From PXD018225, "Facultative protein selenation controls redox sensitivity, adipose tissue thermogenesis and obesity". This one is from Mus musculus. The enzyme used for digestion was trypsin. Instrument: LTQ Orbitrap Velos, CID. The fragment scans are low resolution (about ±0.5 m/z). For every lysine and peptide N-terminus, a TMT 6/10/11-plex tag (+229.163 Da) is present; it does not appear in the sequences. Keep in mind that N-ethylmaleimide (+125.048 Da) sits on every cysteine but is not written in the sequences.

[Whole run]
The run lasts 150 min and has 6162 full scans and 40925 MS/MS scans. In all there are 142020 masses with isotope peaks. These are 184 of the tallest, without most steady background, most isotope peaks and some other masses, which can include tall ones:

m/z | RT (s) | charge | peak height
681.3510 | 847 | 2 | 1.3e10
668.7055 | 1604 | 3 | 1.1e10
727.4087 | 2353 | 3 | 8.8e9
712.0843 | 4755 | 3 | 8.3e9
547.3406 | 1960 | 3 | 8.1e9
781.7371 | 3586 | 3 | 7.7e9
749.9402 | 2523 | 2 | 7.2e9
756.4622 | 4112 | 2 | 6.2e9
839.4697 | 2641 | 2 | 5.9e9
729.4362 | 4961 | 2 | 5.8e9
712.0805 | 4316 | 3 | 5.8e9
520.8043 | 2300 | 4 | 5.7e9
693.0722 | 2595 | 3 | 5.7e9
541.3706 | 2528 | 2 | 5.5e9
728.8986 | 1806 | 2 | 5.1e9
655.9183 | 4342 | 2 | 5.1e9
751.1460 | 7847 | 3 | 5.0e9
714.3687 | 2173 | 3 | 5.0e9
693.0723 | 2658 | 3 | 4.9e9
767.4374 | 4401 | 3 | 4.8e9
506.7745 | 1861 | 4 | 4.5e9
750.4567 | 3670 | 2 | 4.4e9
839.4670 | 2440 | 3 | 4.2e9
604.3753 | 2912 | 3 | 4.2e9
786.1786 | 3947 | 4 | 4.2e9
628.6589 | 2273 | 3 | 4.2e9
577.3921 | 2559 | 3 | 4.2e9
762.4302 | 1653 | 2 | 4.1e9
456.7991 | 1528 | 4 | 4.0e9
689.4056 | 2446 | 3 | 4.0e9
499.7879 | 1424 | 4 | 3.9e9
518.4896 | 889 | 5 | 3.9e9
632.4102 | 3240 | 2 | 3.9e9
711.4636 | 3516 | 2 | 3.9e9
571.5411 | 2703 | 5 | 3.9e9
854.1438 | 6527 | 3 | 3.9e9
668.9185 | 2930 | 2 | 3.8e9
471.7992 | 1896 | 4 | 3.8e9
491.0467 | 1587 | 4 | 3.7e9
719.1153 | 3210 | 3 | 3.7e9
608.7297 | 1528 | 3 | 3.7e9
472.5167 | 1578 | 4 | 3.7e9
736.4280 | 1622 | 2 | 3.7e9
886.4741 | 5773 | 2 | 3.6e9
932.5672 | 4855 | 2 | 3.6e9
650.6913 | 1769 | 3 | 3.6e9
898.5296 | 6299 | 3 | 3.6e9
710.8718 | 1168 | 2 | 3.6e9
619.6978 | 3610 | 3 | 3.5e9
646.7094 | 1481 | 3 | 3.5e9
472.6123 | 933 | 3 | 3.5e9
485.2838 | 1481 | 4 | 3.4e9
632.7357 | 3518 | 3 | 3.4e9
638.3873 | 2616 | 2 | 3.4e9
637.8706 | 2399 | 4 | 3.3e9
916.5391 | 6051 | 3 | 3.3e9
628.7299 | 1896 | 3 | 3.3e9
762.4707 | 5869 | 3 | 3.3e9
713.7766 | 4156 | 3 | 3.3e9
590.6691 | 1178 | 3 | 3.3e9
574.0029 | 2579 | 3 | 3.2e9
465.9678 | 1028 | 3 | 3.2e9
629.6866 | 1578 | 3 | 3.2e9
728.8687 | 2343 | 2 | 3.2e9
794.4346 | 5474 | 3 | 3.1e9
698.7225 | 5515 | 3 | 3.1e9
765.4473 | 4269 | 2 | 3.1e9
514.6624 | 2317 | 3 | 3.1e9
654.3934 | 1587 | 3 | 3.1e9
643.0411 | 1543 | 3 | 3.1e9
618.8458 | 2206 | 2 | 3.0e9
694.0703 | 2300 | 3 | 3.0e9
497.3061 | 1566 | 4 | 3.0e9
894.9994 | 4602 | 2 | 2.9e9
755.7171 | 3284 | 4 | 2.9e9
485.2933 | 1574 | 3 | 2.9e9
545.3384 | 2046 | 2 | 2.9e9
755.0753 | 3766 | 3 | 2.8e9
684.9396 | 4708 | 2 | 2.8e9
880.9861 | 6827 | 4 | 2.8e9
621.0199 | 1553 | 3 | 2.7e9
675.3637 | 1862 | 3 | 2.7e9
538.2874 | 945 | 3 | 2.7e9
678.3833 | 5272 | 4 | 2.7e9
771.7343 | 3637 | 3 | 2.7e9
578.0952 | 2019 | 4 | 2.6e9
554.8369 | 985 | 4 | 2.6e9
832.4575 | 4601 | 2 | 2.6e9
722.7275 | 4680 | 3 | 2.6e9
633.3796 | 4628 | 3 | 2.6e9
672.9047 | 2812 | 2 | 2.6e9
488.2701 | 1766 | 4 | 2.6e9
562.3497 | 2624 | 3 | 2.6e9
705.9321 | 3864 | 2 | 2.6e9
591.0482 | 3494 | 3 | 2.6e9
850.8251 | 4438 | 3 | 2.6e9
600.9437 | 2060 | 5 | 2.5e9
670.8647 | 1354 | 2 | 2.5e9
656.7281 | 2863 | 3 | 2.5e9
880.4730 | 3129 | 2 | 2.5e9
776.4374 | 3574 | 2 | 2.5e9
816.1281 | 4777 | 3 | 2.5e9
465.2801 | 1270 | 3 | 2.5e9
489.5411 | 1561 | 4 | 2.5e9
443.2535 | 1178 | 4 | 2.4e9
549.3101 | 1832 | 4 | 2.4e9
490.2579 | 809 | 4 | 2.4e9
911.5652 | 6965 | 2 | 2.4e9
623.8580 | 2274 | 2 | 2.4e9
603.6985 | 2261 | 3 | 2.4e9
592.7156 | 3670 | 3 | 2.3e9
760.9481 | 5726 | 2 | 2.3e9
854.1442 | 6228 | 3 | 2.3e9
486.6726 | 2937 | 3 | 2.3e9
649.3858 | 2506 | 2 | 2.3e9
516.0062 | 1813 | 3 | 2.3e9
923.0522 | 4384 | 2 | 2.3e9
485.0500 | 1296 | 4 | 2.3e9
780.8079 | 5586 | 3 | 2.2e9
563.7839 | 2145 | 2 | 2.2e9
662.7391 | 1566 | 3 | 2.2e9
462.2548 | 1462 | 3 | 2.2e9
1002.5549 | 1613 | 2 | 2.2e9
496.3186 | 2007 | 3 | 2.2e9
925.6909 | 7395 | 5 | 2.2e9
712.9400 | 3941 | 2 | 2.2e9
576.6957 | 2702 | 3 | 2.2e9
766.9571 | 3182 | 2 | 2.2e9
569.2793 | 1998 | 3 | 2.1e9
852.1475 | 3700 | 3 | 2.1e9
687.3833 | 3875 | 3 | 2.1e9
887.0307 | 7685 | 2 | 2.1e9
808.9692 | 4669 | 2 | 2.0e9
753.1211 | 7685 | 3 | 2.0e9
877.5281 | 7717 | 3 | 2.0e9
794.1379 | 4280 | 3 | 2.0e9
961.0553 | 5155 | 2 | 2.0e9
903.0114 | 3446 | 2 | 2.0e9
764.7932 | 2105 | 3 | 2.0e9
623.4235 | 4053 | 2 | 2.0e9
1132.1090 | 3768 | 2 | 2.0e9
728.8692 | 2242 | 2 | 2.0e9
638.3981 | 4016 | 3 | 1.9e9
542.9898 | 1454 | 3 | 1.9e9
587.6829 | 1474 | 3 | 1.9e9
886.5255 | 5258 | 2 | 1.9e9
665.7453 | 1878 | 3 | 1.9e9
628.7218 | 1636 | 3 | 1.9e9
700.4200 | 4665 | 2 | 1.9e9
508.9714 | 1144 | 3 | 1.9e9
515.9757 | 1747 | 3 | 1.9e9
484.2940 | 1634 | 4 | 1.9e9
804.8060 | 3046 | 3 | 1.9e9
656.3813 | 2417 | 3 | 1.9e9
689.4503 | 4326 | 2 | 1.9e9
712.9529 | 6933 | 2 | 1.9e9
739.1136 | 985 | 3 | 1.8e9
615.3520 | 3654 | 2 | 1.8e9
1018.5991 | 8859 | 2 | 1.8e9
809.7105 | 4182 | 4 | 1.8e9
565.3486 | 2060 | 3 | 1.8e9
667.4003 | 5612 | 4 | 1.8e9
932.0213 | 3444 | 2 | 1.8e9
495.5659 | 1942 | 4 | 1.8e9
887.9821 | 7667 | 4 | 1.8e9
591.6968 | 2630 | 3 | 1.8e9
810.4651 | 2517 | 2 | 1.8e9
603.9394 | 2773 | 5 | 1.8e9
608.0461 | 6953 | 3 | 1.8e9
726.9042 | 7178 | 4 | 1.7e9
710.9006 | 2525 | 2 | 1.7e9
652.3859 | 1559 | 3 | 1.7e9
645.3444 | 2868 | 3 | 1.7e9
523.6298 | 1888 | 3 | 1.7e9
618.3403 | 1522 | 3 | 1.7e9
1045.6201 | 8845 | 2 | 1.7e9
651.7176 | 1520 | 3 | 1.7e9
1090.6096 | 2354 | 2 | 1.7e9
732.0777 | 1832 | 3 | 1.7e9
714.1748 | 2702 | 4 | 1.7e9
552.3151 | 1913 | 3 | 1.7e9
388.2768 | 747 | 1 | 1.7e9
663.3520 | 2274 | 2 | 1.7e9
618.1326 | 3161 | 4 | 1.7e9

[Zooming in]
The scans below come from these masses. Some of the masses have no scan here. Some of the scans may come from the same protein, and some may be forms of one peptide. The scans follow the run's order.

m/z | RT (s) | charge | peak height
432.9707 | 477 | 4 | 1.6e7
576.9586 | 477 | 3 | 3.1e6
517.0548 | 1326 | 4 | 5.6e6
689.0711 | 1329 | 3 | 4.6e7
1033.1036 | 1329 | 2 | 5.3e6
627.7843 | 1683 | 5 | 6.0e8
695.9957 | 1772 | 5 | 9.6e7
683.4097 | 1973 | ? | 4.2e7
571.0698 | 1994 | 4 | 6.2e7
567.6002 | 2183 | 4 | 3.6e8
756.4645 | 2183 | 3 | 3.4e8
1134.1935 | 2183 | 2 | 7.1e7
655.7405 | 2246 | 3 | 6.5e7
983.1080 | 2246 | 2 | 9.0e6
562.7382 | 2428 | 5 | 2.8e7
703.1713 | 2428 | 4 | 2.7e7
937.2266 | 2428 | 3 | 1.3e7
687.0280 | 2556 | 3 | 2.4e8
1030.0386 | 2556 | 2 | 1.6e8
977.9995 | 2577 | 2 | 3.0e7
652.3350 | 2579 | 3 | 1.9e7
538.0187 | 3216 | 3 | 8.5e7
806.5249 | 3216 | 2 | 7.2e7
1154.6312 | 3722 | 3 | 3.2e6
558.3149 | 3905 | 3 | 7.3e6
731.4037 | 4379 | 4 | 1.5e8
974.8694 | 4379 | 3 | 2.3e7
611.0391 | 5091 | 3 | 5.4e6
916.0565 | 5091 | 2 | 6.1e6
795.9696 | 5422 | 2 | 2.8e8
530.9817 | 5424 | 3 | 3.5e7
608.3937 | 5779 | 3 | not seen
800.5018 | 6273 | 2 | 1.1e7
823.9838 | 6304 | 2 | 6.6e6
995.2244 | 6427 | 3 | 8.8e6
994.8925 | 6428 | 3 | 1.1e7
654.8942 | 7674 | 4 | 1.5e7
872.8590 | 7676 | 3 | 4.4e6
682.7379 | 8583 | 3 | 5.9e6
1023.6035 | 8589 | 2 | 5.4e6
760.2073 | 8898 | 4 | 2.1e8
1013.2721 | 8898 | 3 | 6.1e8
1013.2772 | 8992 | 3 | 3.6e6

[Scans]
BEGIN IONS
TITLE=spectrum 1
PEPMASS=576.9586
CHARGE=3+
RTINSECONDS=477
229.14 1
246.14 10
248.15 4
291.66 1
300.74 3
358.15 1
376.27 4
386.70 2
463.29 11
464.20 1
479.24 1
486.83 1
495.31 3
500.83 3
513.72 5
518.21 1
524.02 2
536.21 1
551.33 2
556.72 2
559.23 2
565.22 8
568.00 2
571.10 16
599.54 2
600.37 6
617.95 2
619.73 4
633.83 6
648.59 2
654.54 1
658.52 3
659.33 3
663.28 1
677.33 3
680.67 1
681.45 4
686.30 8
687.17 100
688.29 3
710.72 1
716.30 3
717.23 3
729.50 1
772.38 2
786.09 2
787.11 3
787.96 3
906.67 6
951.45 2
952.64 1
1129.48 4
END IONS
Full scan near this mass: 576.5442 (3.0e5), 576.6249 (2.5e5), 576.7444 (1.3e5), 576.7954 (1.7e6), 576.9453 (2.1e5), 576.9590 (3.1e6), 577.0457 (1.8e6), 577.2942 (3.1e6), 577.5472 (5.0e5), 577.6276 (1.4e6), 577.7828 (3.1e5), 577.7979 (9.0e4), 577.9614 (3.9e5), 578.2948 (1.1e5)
Hits:
* QHYNCEHSK | 99%
Source protein: Serpin H1 (Serpinh1, P19324)
Interpreted peaks:
571.10	precursor-H2O³⁺
463.29	y2
565.22	b6²⁺
686.30	y8²⁺
633.83	b7²⁺
600.37	y3
1129.48	b6
248.15	b2²⁺
376.27	y1
495.31	b2
500.83	b5²⁺
300.74	y3²⁺
617.95	y7²⁺
772.38	b4
464.20	y2+i

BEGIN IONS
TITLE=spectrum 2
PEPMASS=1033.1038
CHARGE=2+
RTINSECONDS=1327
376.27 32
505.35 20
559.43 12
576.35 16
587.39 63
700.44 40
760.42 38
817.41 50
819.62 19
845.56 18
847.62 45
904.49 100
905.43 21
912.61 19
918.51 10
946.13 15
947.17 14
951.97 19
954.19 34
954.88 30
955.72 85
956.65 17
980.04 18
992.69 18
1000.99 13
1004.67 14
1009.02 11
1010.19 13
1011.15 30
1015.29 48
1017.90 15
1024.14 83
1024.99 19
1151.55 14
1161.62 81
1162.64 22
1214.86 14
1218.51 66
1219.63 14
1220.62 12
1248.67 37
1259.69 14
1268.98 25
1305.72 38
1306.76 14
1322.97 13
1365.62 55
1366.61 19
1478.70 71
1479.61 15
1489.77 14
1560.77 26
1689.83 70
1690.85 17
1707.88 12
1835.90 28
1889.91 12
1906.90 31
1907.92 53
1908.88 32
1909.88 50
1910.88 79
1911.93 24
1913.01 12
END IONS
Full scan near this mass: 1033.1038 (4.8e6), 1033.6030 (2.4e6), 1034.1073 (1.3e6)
Hits:
* KLFGQESGPSAEK | 99%
Source protein: FUN14 domain-containing protein 2 (Fundc2, Q9D6K8)
Interpreted peaks:
904.49	y7 or b4
1024.14	precursor-H2O²⁺
1161.62	y9 or b6
1478.70	y12
1689.83	b12
1218.51	y10
587.39	b1
1365.62	y11
817.41	y6
847.62	b3
700.44	b2
760.42	y5
1305.72	b8
1248.67	b7
376.27	y1
1560.77	b11
505.35	y2
1366.61	y11+i
819.62	a3
845.56	b12²⁺
1690.85	b12+i
576.35	y3
1479.61	y12+i
1489.77	b10
1004.67	a5
1219.63	y10+i
1306.76	b8+i
559.43	a1

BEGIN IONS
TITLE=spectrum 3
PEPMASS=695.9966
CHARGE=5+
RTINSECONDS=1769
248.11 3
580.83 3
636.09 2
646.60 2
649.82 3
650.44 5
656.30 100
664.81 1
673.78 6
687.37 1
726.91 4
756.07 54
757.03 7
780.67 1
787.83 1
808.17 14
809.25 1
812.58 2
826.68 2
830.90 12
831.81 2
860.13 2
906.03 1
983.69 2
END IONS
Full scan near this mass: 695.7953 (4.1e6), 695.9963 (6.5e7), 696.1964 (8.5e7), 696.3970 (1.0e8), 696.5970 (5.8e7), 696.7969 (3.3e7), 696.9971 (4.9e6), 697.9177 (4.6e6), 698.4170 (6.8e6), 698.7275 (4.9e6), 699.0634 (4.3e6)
Hits: no reliable match

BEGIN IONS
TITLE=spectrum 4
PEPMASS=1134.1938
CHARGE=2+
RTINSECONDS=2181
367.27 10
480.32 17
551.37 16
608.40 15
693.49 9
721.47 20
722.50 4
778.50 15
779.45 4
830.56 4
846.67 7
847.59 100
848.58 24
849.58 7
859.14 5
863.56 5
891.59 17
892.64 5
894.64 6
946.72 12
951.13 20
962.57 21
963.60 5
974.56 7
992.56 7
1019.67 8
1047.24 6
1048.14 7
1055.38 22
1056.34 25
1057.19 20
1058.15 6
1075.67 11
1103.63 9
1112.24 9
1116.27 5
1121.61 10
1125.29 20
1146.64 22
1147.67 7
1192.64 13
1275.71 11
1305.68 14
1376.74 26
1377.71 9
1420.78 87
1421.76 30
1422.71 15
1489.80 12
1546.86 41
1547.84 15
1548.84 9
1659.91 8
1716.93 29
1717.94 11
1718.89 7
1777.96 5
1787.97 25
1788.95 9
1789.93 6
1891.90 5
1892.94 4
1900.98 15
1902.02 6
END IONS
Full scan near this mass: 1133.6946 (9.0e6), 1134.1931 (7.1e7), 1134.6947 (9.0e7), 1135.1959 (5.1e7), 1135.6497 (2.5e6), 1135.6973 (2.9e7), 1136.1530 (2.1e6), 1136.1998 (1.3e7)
Hits:
* HLAGLGLTEAIDKNK | 99%
Source protein: Serpin H1 (Serpinh1, P19324)
Interpreted peaks:
847.59	y3
1420.78	b12
1546.86	y10
1421.76	b12+i
1716.93	y12
1376.74	y8
1787.97	y13
848.58	y3+i
1146.64	y6
962.57	y4
951.13	y14²⁺
721.47	b5
1125.29	precursor-H2O²⁺
891.59	b7
480.32	b2
551.37	b3
778.50	b6
1900.98	y14
1547.84	y10+i
608.40	b4
1305.68	b11
1192.64	b10
1489.80	y9
946.72	b14²⁺
1275.71	y7
1075.67	y5
1717.94	y12+i
1121.61	b9
367.27	b1
1377.71	y8+i
693.49	a5
1788.95	y13+i
1103.63	b9-H2O
1659.91	y11
1147.67	y6+i
992.56	b8
974.56	b8-H2O
894.64	y13²⁺
1902.02	y14+i
1777.96	b13
963.60	y4+i
863.56	a7
1891.90	b14
892.64	b7+i
859.14	y12²⁺
779.45	b6+i
722.50	b5+i
1892.94	b14+i

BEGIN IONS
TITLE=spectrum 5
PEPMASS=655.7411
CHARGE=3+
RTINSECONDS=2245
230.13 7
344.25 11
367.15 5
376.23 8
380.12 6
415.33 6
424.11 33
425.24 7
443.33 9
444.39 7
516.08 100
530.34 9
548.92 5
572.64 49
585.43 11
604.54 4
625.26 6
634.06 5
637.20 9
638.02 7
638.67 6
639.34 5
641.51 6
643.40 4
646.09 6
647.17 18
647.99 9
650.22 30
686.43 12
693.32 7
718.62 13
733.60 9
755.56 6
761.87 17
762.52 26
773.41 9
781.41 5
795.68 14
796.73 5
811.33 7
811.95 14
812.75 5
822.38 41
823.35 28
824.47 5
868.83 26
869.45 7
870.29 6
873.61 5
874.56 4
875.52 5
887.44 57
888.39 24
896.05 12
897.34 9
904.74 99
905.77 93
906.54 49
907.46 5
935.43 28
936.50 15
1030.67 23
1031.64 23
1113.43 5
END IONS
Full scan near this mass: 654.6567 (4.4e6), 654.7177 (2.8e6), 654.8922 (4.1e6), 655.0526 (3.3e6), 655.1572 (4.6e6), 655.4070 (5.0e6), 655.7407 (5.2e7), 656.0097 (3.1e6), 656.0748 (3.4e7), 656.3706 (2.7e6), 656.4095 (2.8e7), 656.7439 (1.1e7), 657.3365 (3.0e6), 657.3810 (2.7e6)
Hits:
* NVSYEIPSLKK | 99%
Source protein: CDK5 regulatory subunit-associated protein 3 (Cdk5rap3, Q99LM2)
Interpreted peaks:
516.08	y5²⁺
572.64	y6²⁺
822.38	b5
424.11	y3²⁺
935.43	b6
823.35	b5+i
1030.67	y5
761.87	y9²⁺
936.50	b6+i
795.68	b10²⁺
811.95	y10²⁺
718.62	y8²⁺
344.25	b1
443.33	b2
733.60	y2
637.20	y7²⁺
530.34	b3
376.23	y1
693.32	b4
415.33	a2

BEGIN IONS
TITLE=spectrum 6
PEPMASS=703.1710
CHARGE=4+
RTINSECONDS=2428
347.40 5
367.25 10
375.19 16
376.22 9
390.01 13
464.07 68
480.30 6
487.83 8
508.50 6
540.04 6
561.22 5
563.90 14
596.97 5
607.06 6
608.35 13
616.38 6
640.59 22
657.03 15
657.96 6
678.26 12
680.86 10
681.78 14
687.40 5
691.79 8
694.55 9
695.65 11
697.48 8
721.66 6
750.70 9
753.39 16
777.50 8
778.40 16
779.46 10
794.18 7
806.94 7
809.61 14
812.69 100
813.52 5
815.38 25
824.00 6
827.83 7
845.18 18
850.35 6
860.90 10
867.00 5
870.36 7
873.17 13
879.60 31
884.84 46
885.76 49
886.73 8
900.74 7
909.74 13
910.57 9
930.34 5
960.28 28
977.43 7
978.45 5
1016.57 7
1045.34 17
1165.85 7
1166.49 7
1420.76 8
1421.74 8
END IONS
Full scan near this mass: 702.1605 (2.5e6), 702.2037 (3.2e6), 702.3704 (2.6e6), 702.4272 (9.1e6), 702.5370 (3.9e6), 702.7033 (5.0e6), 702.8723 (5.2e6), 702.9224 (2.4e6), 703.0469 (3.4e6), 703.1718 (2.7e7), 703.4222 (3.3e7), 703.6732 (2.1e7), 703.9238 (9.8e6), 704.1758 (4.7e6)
Compared with scan 4, the neutral mass is about 542.28 Da heavier. Recurring here: that scan's b1, b2, b4, b6 and b12. Moved by the same mass, divided by the ion's charge: scan 4's y13²⁺ to 1165.85 (y18²⁺ here).
Hits:
* HLAGLGLTEAIDKNKADLSR | 99%
Source protein: Serpin H1 (Serpinh1, P19324)
Interpreted peaks:
812.69	b17³⁺
879.60	b19³⁺
960.28	y13²⁺
815.38	y19³⁺
640.59	y13³⁺
845.18	y11²⁺
1045.34	y15²⁺
778.40	b6
375.19	y3
809.61	y10²⁺
563.90	y11³⁺
390.01	b6²⁺
608.35	b4
909.74	y12²⁺
678.26	y14³⁺
695.65	y8²⁺
779.46	b6+i
367.25	b1
750.70	b15³⁺
1421.74	b12+i
1420.76	b12
1016.57	y14²⁺
1165.85	y18²⁺
480.30	b2
596.97	b10²⁺
561.22	y5

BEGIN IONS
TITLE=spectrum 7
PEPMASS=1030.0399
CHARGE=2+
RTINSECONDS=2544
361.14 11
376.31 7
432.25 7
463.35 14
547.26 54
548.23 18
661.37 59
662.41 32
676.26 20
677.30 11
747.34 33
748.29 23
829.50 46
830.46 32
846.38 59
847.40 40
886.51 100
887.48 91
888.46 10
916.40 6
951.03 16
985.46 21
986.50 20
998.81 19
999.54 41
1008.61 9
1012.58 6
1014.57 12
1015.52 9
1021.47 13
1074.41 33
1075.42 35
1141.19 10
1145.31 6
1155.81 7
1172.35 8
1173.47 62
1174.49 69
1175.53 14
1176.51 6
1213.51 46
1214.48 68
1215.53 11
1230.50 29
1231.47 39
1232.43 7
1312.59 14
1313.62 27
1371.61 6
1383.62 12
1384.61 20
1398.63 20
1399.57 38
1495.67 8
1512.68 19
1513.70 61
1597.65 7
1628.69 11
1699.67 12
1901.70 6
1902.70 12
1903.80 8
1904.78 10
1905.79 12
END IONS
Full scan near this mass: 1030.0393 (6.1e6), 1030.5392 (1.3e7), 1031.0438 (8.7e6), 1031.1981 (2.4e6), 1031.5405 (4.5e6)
Hits:
* MADEAVCVGPAPTSK | 99%
Source protein: Propionyl-CoA carboxylase alpha chain, mitochondrial (Pcca, Q91ZA3)
Interpreted peaks:
886.51	y7
1173.47	b8
661.37	y4
846.38	b6
547.26	b3
1213.51	y9
829.50	y6
847.40	b6+i
747.34	b5
1074.41	b7
662.41	y4+i
1230.50	b9
985.46	y8
1398.63	b11
676.26	b4
1512.68	y12
548.23	b3+i
463.35	y2
1312.59	y10
1383.62	y11
677.30	b4+i
361.14	b1
1495.67	b12
376.31	y1
432.25	b2

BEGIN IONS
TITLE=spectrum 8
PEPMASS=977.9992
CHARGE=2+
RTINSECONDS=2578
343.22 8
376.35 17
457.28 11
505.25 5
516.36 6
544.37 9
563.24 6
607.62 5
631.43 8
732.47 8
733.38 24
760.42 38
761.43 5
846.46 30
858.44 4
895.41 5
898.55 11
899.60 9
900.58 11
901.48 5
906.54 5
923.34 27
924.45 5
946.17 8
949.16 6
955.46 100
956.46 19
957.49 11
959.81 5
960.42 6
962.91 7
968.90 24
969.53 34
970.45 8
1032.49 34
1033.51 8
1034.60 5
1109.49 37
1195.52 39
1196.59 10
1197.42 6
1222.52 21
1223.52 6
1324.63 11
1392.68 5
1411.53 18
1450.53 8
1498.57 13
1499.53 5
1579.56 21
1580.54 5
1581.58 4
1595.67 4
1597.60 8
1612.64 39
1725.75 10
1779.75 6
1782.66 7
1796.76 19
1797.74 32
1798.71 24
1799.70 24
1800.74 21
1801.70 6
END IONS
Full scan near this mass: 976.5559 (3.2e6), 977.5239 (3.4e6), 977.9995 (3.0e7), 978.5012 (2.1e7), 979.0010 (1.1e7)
Hits:
* LNSSEYGELCEK | 99%
Source protein: E3 ubiquitin-protein ligase TM129 (Tmem129, Q8K304)
Interpreted peaks:
1612.64	y11
1195.52	y7
760.42	b5
1109.49	b8
1032.49	y6
846.46	y4
923.34	b6
733.38	y3
968.90	precursor-H2O²⁺
1222.52	b9
1579.56	b11
1411.53	y9
376.35	y1
1498.57	y10
1324.63	y8
457.28	b2
1196.59	y7+i
544.37	b3
631.43	b4
1450.53	b10
732.47	a5
1033.51	y6+i
343.22	b1
1223.52	b9+i
516.36	a3
761.43	b5+i
924.45	b6+i
1499.53	y10+i
906.54	b6-NH3
505.25	y2
1580.54	b11+i
895.41	a6
1595.67	y11-NH3

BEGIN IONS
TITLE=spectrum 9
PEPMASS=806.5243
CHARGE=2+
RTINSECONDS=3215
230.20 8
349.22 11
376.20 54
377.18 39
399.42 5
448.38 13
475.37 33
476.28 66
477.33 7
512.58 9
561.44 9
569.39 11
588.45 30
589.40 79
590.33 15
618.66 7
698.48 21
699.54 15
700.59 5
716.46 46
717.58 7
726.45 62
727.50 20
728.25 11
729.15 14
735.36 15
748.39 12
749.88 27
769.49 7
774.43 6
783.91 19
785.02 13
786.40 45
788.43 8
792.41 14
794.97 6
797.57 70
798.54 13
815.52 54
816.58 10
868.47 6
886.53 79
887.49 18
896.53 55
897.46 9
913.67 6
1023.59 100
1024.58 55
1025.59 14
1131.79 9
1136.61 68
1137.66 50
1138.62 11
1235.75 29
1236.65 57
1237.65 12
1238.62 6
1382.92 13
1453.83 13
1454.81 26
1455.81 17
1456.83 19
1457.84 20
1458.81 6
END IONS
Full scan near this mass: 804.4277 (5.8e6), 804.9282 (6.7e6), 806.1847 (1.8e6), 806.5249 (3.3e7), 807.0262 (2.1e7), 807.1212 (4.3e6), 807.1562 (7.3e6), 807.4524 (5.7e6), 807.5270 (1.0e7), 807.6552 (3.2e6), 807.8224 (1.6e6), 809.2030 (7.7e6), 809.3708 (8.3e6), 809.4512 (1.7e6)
Hits:
* FVLHAVQLVK | 99%
Source protein: Tripeptidyl-peptidase 2 (Tpp2, Q64514)
Interpreted peaks:
1023.59	y7
589.40	b3
886.53	y6
797.57	precursor-H2O²⁺
1136.61	y8
476.28	b2
726.45	b4
1236.65	b9
896.53	b6
815.52	y5
376.20	y1
716.46	y4
475.37	y2
588.45	y3
1235.75	y9
698.48	y4-H2O or a4
727.50	b4+i
887.49	y6+i
590.33	b3+i
448.38	a2
1237.65	b9+i
349.22	a1
816.58	y5+i
897.46	b6+i
561.44	a3
769.49	a5
477.33	b2+i
717.58	y4+i

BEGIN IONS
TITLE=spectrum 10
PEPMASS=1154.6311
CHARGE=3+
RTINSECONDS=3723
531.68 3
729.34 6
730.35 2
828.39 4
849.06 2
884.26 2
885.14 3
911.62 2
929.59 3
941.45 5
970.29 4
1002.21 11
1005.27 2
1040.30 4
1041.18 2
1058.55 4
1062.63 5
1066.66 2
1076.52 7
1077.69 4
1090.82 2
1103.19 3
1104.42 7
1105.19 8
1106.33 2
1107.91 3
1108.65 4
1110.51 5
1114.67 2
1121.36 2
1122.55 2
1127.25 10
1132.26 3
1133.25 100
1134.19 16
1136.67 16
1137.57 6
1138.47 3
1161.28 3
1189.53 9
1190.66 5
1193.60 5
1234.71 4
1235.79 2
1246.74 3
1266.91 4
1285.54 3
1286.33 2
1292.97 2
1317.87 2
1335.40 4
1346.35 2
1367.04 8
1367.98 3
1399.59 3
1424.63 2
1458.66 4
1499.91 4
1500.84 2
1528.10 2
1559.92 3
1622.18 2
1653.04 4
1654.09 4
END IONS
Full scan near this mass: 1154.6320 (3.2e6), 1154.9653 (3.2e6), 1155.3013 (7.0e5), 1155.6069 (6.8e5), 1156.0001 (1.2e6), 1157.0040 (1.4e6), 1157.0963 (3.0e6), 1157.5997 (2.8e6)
Hits:
* LAAEDVTFIGPDTHAIQAM[Oxidation]GDKIESK picked at isotope +1 | 98%
Source protein: Propionyl-CoA carboxylase alpha chain, mitochondrial (Pcca, Q91ZA3)
Interpreted peaks:
1133.25	b20-H2O²⁺
1136.67	y17²⁺
1002.21	y14²⁺
1189.53	b9
1076.52	b8
729.34	b5
1190.66	b9+i
1062.63	y5
1077.69	b8+i
828.39	b6
1458.66	b12
1234.71	y7
1058.55	b8-H2O
1499.91	b24²⁺
1246.74	b10
929.59	b7
849.06	b14²⁺
1235.79	y7+i
730.35	b5+i

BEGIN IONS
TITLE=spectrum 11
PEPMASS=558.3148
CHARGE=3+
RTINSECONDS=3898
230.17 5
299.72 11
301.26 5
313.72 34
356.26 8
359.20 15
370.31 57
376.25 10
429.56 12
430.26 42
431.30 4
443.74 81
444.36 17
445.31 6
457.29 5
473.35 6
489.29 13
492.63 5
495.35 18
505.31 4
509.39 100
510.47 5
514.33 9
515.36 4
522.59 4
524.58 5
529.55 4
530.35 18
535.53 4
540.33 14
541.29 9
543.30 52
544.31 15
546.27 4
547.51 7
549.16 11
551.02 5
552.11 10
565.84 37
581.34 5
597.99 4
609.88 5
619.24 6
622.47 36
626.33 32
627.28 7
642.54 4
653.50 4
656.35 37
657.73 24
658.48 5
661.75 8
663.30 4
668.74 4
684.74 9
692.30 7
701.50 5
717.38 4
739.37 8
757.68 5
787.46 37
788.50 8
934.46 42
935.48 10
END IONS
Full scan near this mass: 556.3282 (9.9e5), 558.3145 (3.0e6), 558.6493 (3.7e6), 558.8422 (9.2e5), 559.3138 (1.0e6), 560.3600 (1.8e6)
Hits:
* MQHLFMILASPR | 99%
Source protein: CDK5 regulatory subunit-associated protein 3 (Cdk5rap3, Q99LM2)
Interpreted peaks:
509.39	b6²⁺
443.74	b5²⁺
370.31	b4²⁺
543.30	y5
430.26	y4
934.46	y8
787.46	y7
656.35	y6
565.84	b7²⁺
622.47	b8²⁺
313.72	b3²⁺
626.33	b3
657.73	b9²⁺
359.20	y3
544.31	y5+i
489.29	b2
935.48	y8+i
788.50	y7+i
739.37	b4
627.28	b3+i
701.50	b10²⁺
431.30	y4+i

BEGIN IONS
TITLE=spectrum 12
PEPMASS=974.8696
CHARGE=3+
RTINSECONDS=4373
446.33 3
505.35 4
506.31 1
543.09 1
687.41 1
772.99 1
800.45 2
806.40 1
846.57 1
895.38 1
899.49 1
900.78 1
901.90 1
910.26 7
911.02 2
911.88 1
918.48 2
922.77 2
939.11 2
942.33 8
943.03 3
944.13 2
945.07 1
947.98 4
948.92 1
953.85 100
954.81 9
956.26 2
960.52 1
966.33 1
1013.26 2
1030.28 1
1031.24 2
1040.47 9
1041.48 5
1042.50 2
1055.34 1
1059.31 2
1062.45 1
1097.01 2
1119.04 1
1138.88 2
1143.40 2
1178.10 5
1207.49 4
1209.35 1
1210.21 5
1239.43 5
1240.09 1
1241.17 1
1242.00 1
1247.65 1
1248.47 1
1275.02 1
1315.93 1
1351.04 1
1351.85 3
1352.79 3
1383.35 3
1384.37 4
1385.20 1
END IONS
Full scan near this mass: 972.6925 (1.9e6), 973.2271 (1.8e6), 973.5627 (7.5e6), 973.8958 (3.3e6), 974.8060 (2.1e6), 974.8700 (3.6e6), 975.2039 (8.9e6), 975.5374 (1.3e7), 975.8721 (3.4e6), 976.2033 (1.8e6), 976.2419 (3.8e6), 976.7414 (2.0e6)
Hits:
* TDGALLVNAM[Oxidation]FFKPHWDEK | 99%
Source protein: Serpin H1 (Serpinh1, P19324)
Interpreted peaks:
1040.47	y6
942.33	b13²⁺
1041.48	y6+i
1239.43	y17²⁺
505.35	y2
446.33	b2
506.31	y2+i

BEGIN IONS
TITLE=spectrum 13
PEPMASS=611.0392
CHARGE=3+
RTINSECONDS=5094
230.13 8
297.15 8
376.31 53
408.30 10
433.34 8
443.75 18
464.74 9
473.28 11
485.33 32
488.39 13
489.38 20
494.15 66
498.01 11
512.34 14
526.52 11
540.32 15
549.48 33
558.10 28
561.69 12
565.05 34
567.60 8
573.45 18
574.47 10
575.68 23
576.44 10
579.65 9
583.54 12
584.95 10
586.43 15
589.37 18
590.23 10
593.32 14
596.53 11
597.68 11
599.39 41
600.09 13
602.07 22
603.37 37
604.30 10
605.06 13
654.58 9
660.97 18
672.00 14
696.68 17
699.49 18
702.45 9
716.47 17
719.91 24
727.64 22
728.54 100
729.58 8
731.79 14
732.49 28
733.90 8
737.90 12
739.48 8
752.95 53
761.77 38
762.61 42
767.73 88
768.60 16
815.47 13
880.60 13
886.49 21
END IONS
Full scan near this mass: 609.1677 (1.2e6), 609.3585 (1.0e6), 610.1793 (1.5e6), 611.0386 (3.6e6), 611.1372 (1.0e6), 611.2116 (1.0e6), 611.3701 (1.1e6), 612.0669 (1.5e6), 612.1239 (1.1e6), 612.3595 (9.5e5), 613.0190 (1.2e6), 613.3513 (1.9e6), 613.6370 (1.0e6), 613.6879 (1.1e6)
Hits:
* TIEELATQLNLK | 99%
Source protein: Homeobox protein cut-like 1 (Cux1, P53564)
Interpreted peaks:
728.54	b11²⁺
494.15	b7²⁺
376.31	y1
603.37	y3
549.48	b8-H2O²⁺
485.33	b7-H2O²⁺
886.49	b6
489.38	y2
443.75	b6²⁺
699.49	y4-NH3
573.45	b3
716.47	y4
586.43	y3-NH3
672.00	b10²⁺
815.47	b5
473.28	y6²⁺
604.30	y3+i
702.45	b4

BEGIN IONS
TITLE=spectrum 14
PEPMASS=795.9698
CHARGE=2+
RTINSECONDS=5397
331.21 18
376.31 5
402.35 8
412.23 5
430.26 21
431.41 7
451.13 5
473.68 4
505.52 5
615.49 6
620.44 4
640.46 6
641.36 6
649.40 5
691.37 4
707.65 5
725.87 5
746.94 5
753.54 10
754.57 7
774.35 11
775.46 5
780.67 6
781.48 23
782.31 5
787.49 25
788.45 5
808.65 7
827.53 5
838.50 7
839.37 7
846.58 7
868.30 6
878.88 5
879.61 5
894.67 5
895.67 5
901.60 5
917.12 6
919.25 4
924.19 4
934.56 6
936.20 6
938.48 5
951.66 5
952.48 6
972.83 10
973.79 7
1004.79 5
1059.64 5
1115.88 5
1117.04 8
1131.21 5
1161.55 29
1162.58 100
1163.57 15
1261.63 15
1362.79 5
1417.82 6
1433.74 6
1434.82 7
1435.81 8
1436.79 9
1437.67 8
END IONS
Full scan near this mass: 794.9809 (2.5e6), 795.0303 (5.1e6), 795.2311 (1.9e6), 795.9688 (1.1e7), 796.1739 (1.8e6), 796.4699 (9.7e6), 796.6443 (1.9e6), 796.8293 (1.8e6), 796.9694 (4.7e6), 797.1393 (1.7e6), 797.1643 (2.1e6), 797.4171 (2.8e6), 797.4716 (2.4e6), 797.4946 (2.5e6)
Hits:
* TVPLLFASMVQR | 99%
Source protein: Long-chain fatty acid transport protein 4 (Slc27a4, Q91VE0)
Interpreted peaks:
1161.55	y10
430.26	b2
331.21	b1
753.54	b5
431.41	b2+i
838.50	y7
640.46	b4
934.56	y8-NH3
412.23	b2-H2O
951.66	y8
620.44	y5
691.37	y6

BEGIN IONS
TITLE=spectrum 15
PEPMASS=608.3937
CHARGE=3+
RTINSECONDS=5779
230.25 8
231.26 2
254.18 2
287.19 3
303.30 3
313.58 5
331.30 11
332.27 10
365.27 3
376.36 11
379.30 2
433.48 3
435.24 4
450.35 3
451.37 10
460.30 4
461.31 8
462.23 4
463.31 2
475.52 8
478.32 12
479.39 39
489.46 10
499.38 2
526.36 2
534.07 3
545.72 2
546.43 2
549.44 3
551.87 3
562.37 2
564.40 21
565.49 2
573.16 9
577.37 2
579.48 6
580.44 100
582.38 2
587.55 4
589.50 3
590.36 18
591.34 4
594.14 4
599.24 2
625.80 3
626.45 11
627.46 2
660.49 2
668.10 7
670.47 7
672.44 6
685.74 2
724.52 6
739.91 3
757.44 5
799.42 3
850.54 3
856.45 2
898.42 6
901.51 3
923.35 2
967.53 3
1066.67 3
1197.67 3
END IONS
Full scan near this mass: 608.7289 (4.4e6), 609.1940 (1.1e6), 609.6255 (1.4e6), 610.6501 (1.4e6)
Hits:
* LTLLPTVVMHLK | 99%
Source protein: Protein IWS1 homolog (Iws1, Q8C1D8)
Interpreted peaks:
590.36	b9-H2O²⁺
478.32	y6²⁺
626.45	y3
376.36	y1
489.46	y2
475.52	b7-H2O²⁺
668.10	b10²⁺
670.47	b4
724.52	b11²⁺
757.44	y4
1197.67	b9
534.07	b8²⁺
850.54	b6-H2O
1066.67	b8
627.46	y3+i
577.37	y8²⁺

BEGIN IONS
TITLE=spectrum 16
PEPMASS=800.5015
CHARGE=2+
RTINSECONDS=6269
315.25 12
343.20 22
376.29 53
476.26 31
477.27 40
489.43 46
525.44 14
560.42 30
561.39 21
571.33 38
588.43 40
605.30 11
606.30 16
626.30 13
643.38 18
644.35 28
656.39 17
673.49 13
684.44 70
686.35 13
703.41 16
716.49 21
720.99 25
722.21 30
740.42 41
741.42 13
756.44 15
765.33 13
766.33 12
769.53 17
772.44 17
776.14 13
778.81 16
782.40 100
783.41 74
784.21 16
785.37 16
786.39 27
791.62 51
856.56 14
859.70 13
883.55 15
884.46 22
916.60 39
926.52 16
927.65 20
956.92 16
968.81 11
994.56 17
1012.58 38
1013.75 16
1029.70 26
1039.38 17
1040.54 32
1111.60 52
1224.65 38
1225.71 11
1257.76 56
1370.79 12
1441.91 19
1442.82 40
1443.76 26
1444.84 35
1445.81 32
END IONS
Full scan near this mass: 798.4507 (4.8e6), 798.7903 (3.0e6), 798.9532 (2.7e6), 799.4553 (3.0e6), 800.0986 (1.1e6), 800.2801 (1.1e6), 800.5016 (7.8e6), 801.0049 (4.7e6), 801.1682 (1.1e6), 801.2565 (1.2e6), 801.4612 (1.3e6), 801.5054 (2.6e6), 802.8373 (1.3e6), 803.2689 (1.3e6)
Hits:
* LCLLSQVLK | 99%
Source protein: Spatacsin (Spg11, Q3UHA3)
Interpreted peaks:
684.44	b3
1257.76	y8
376.29	y1
1111.60	b7
791.62	precursor-H2O²⁺
489.43	y2
588.43	y3
916.60	y6
1224.65	b8
1012.58	b6
571.33	b2
1029.70	y7
884.46	b5
343.20	b1
716.49	y4
994.56	b6-H2O
656.39	a3
769.53	a4
1013.75	b6+i
856.56	a5
315.25	a1
1225.71	b8+i

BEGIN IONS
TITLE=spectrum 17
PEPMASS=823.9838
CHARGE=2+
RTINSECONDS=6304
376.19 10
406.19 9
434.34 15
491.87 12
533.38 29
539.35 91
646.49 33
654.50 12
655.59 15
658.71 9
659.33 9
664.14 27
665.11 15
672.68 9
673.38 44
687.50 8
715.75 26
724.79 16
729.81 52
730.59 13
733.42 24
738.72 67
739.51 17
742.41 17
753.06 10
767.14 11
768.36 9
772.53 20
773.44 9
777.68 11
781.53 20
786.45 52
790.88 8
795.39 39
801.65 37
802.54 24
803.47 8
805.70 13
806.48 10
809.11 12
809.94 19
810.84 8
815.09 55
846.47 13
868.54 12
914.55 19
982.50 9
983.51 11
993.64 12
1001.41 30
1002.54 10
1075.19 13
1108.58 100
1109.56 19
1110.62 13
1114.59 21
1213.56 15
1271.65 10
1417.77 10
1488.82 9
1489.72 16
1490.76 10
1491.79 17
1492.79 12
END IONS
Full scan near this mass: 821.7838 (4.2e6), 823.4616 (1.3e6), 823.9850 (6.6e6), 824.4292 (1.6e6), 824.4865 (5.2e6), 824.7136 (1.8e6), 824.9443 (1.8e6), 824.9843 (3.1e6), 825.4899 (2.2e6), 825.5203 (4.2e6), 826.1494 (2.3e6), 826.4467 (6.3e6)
Hits:
* GFVLSLFDYK | 99%
Source protein: P2X purinoceptor 5 (P2rx5, Q91VE2)
Interpreted peaks:
1108.58	b8
539.35	y2
815.09	precursor-H2O²⁺
646.49	b4
1001.41	y6
533.38	b3
733.42	b5
1114.59	y7
1109.56	b8+i
914.55	y5
1213.56	y8
434.34	b2
846.47	b6
654.50	y3
993.64	b7
983.51	y6-H2O
376.19	y1
1002.54	y6+i
1271.65	b9
406.19	a2

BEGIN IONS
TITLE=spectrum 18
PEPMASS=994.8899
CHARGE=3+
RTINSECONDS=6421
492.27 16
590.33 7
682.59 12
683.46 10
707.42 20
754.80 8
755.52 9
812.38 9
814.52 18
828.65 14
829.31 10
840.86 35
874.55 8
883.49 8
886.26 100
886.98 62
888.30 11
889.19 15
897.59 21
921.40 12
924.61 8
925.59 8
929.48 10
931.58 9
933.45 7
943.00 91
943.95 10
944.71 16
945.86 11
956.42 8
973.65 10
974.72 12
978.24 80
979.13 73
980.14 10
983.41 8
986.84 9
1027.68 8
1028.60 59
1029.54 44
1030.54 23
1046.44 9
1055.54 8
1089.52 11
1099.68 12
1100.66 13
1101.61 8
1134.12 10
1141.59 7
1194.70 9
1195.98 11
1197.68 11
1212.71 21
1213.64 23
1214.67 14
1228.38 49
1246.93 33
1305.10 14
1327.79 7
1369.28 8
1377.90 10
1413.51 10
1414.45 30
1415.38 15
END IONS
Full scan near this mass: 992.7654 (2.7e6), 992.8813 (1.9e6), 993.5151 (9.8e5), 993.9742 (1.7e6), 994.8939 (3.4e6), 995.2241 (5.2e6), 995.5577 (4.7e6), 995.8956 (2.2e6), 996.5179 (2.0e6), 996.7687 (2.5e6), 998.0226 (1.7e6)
Hits:
* FDVQSSLKYEDLAPCITLK | 99%
Source protein: Tripeptidyl-peptidase 2 (Tpp2, Q64514)
Interpreted peaks:
886.26	b11²⁺
943.00	b12²⁺
978.24	b13²⁺
1028.60	y6
1029.54	y6+i
1212.71	y8
492.27	b2
828.65	b10²⁺
1099.68	y7
682.59	b8²⁺
1089.52	y14²⁺
1194.70	y8-H2O
931.58	y5
1327.79	y9
933.45	b12-H2O²⁺
590.33	y3

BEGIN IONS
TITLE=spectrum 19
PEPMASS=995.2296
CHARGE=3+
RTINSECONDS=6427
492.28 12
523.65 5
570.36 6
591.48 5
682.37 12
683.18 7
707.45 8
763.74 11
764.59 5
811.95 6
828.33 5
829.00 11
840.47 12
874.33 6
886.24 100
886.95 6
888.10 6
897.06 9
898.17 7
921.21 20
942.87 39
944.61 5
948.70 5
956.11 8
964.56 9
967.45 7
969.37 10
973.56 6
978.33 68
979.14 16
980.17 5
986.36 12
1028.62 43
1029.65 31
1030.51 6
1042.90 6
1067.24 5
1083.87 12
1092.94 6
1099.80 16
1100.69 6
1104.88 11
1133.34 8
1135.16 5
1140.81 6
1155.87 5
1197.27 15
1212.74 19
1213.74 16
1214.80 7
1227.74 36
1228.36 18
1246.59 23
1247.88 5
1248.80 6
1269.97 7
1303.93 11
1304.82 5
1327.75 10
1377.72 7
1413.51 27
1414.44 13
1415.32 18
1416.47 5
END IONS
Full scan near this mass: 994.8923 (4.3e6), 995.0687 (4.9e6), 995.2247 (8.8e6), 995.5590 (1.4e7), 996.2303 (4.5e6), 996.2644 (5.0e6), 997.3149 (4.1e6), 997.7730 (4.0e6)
Hits:
* FDVQSSLKYEDLAPCITLK picked at isotope +1 | 98%
Source protein: Tripeptidyl-peptidase 2 (Tpp2, Q64514)
Interpreted peaks:
886.24	b11²⁺
978.33	b13²⁺
1028.62	y6
942.87	b12²⁺
1029.65	y6+i
1246.59	y17²⁺
1212.74	y8
1213.74	y8+i
1099.80	y7
682.37	b8²⁺
492.28	b2
1303.93	y18²⁺
1327.75	y9
1100.69	y7+i
1140.81	b15²⁺
591.48	b3
1247.88	b17²⁺

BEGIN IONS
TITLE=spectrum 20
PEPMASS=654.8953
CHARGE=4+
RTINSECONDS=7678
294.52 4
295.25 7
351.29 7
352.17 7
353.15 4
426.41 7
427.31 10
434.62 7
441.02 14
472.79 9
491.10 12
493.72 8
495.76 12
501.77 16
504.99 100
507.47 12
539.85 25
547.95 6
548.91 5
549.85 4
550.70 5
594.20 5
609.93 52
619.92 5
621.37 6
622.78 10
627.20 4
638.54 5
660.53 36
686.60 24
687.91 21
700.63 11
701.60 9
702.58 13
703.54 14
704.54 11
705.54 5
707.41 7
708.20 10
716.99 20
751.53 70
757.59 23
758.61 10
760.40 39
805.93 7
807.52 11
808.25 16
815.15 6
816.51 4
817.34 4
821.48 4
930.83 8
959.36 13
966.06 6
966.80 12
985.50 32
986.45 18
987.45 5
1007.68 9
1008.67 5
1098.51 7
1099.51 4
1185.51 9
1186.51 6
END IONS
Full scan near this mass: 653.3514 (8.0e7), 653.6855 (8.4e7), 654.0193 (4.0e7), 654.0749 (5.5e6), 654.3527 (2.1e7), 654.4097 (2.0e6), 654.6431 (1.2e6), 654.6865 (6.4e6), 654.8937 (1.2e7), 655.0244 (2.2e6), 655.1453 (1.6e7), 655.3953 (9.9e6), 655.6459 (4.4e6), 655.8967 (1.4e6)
Hits:
* KLPPLPLTLSLCAFLNHR | 99%
Source protein: Mitochondrial import receptor subunit TOM40 homolog (Tomm40, Q9QYA2)
Interpreted peaks:
760.40	b10²⁺
985.50	y7
686.60	y5
757.59	y6
986.45	y7+i
959.36	y16²⁺
700.63	b2 or y11²⁺
758.61	y6+i
1007.68	b5
1185.51	y9
930.83	b12²⁺
1098.51	y8
295.25	y2-NH3
426.41	y3
1186.51	y9+i
1008.67	b5+i
1099.51	y8+i

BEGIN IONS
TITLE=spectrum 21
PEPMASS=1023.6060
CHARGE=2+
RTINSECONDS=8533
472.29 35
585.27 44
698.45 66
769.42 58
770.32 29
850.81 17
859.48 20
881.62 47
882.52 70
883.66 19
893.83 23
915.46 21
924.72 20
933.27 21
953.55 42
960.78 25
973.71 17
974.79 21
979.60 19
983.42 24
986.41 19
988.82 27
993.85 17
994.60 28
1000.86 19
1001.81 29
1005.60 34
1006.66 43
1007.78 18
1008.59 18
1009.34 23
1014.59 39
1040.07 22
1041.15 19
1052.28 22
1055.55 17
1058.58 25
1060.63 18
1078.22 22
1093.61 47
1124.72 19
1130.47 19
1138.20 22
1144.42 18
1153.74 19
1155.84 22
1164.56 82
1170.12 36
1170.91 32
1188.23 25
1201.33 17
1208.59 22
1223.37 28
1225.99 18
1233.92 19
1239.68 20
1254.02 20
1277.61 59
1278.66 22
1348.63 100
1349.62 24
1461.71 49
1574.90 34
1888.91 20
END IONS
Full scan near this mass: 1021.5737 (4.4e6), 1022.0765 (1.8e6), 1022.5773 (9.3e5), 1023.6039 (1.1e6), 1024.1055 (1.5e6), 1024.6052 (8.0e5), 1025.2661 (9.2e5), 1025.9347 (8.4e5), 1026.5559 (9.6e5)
Hits:
* NQLLAIASSVFVASQLR | 90%
Source protein: Propionyl-CoA carboxylase alpha chain, mitochondrial (Pcca, Q91ZA3)
Interpreted peaks:
1348.63	y13
1164.56	y11
882.52	b6
698.45	b4
1277.61	y12
769.42	b5
1461.71	y14
1093.61	y10
585.27	b3
1006.66	y9
953.55	b7
1014.59	precursor-H2O²⁺
472.29	b2
1574.90	y15
770.32	b5+i
1349.62	y13+i
1208.59	b10-H2O
1278.66	y12+i
883.66	b6+i
1007.78	y9+i

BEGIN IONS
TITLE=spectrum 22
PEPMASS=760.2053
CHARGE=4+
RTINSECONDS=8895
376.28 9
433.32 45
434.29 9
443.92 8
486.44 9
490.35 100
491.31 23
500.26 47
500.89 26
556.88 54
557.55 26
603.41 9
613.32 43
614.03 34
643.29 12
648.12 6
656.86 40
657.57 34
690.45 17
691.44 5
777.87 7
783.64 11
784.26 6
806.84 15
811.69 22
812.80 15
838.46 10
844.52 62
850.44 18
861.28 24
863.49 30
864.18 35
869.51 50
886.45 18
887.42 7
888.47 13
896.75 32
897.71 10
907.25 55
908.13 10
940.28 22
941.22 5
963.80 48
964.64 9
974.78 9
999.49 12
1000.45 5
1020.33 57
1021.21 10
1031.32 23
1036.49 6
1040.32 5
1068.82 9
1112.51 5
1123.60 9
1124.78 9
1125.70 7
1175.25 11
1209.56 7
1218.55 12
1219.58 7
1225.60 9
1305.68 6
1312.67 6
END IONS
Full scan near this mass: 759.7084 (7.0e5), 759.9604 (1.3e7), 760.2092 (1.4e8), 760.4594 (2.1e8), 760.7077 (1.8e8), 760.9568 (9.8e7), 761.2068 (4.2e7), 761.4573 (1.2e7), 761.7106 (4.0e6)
Hits:
* DQAVENILLSPLVVASSLGLVSLGGK | 90%
Source protein: Serpin H1 (Serpinh1, P19324)
Interpreted peaks:
490.35	y3
1020.33	y19²⁺
907.25	y17²⁺
963.80	y18²⁺
433.32	y2
896.75	b15²⁺
863.49	y16²⁺
861.28	b14²⁺
1031.32	b18-H2O²⁺
491.31	y3+i
940.28	b16²⁺
811.69	b13²⁺
886.45	b6
690.45	y5
999.49	b7
1218.55	b22²⁺
643.29	b4
1068.82	b19²⁺
434.29	y2+i
603.41	y4
974.78	b17-H2O²⁺
376.28	y1
1225.60	b9
443.92	b6²⁺
887.42	b6+i
1312.67	b10
1000.45	b7+i
1040.32	b18²⁺
691.44	y5+i
1112.51	b8

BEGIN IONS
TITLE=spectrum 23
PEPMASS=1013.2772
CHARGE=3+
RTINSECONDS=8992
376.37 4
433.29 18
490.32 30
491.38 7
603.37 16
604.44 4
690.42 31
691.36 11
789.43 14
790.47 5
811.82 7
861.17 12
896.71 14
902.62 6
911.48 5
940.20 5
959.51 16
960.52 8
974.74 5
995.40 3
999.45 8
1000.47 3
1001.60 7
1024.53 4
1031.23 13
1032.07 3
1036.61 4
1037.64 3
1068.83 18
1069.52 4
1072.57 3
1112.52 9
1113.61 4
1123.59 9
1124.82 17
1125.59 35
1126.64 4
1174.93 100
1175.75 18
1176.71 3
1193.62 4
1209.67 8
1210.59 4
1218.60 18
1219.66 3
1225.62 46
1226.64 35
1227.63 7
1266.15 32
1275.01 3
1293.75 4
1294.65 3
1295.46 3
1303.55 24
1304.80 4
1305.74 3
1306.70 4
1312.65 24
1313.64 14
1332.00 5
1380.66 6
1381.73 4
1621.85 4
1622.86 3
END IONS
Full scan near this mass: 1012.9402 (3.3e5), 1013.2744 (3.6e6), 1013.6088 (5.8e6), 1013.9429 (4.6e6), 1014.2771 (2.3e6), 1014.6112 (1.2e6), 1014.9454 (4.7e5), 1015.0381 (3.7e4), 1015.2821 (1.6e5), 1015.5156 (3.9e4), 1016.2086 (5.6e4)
Same neutral mass as scan 22, in a different charge state, but 2 min later. Shared peaks include scan 22's b15²⁺, b16²⁺, b19²⁺, b22²⁺, y2, y3, y4 and y5.
Hits:
* DQAVENILLSPLVVASSLGLVSLGGK | 99%
Source protein: Serpin H1 (Serpinh1, P19324)
Interpreted peaks:
1174.93	b21²⁺
1225.62	b9
1226.64	b9+i
1125.59	b20²⁺
1266.15	b23-H2O²⁺
690.42	y5
490.32	y3
1303.55	b24²⁺
1312.65	b10
1218.60	b22²⁺
433.29	y2
1068.83	b19²⁺
603.37	y4
959.51	y8
896.71	b15²⁺
1313.64	b10+i
789.43	y6
1031.23	b18-H2O²⁺
861.17	b14²⁺
691.36	y5+i
1112.52	b8
999.45	b7
960.52	y8+i
491.38	y3+i
902.62	y7
940.20	b16²⁺
790.47	y6+i
1113.61	b8+i
1621.85	b13
604.44	y4+i
1622.86	b13+i
1000.47	b7+i
1072.57	y9

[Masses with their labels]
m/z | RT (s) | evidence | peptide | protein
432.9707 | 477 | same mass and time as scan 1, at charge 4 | QHYNCEHSK | Serpinh1
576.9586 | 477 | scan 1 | QHYNCEHSK | Serpinh1
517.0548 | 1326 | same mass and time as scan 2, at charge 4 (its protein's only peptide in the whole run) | KLFGQESGPSAEK | Fundc2 (rests on one peptide)
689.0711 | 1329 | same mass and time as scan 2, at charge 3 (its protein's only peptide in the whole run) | KLFGQESGPSAEK | Fundc2 (rests on one peptide)
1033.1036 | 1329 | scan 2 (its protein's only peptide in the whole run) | KLFGQESGPSAEK | Fundc2 (rests on one peptide)
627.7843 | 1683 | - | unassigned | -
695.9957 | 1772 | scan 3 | unassigned | -
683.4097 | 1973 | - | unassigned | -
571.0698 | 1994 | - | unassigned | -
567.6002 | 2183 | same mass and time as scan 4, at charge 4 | HLAGLGLTEAIDKNK | Serpinh1
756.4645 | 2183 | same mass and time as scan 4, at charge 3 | HLAGLGLTEAIDKNK | Serpinh1
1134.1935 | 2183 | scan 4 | HLAGLGLTEAIDKNK | Serpinh1
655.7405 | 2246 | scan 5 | NVSYEIPSLKK | Cdk5rap3
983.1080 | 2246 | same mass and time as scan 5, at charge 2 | NVSYEIPSLKK | Cdk5rap3
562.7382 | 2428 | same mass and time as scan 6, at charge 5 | HLAGLGLTEAIDKNKADLSR | Serpinh1
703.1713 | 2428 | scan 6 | HLAGLGLTEAIDKNKADLSR | Serpinh1
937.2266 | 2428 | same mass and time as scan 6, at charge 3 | HLAGLGLTEAIDKNKADLSR | Serpinh1
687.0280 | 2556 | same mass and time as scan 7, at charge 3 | MADEAVCVGPAPTSK | Pcca
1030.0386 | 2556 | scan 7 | MADEAVCVGPAPTSK | Pcca
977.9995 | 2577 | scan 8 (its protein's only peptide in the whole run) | LNSSEYGELCEK | Tmem129 (rests on one peptide)
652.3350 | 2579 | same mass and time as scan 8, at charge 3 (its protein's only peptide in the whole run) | LNSSEYGELCEK | Tmem129 (rests on one peptide)
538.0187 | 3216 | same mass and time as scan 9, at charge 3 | FVLHAVQLVK | Tpp2
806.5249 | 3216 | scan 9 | FVLHAVQLVK | Tpp2
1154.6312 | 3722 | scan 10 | LAAEDVTFIGPDTHAIQAM[Oxidation]GDKIESK picked at isotope +1 | Pcca
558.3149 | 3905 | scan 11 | MQHLFMILASPR | Cdk5rap3
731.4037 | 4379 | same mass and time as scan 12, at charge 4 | TDGALLVNAM[Oxidation]FFKPHWDEK | Serpinh1
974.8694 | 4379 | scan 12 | TDGALLVNAM[Oxidation]FFKPHWDEK | Serpinh1
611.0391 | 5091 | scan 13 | TIEELATQLNLK | Cux1
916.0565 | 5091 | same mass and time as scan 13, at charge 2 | TIEELATQLNLK | Cux1
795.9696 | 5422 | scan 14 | TVPLLFASMVQR | Slc27a4
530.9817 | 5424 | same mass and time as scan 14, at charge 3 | TVPLLFASMVQR | Slc27a4
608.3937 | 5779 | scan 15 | LTLLPTVVMHLK | Iws1
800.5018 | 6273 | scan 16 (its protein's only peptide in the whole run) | LCLLSQVLK | Spg11 (rests on one peptide)
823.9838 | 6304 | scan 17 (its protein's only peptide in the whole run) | GFVLSLFDYK | P2rx5 (rests on one peptide)
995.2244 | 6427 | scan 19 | FDVQSSLKYEDLAPCITLK picked at isotope +1 | Tpp2
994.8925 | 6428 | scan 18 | FDVQSSLKYEDLAPCITLK | Tpp2
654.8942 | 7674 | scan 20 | KLPPLPLTLSLCAFLNHR | Tomm40
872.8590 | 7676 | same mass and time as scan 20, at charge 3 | KLPPLPLTLSLCAFLNHR | Tomm40
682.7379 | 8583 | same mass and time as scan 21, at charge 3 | NQLLAIASSVFVASQLR | Pcca
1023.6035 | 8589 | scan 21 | NQLLAIASSVFVASQLR | Pcca
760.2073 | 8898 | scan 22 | DQAVENILLSPLVVASSLGLVSLGGK | Serpinh1
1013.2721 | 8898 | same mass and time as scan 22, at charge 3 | DQAVENILLSPLVVASSLGLVSLGGK | Serpinh1
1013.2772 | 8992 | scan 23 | DQAVENILLSPLVVASSLGLVSLGGK | Serpinh1

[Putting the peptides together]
- Scans 1, 4, 6, 12, 22 and 23: 5 peptides of Serpin H1 (Serpinh1, P19324). These scans cover residues 60-85, 151-159, 194-212 and 319-338 of its 417 residues.
- Scans 5 and 11: 2 peptides of CDK5 regulatory subunit-associated protein 3 (Cdk5rap3, Q99LM2). These scans cover residues 121-131 and 414-425 of its 503 residues.
- Scans 7, 10 and 21: 3 peptides of Propionyl-CoA carboxylase alpha chain, mitochondrial (Pcca, Q91ZA3). These scans cover residues 101-115, 152-177 and 519-535 of its 724 residues.
- Scans 9, 18 and 19: 2 peptides of Tripeptidyl-peptidase 2 (Tpp2, Q64514). These scans cover residues 688-697 and 773-791 of its 1262 residues.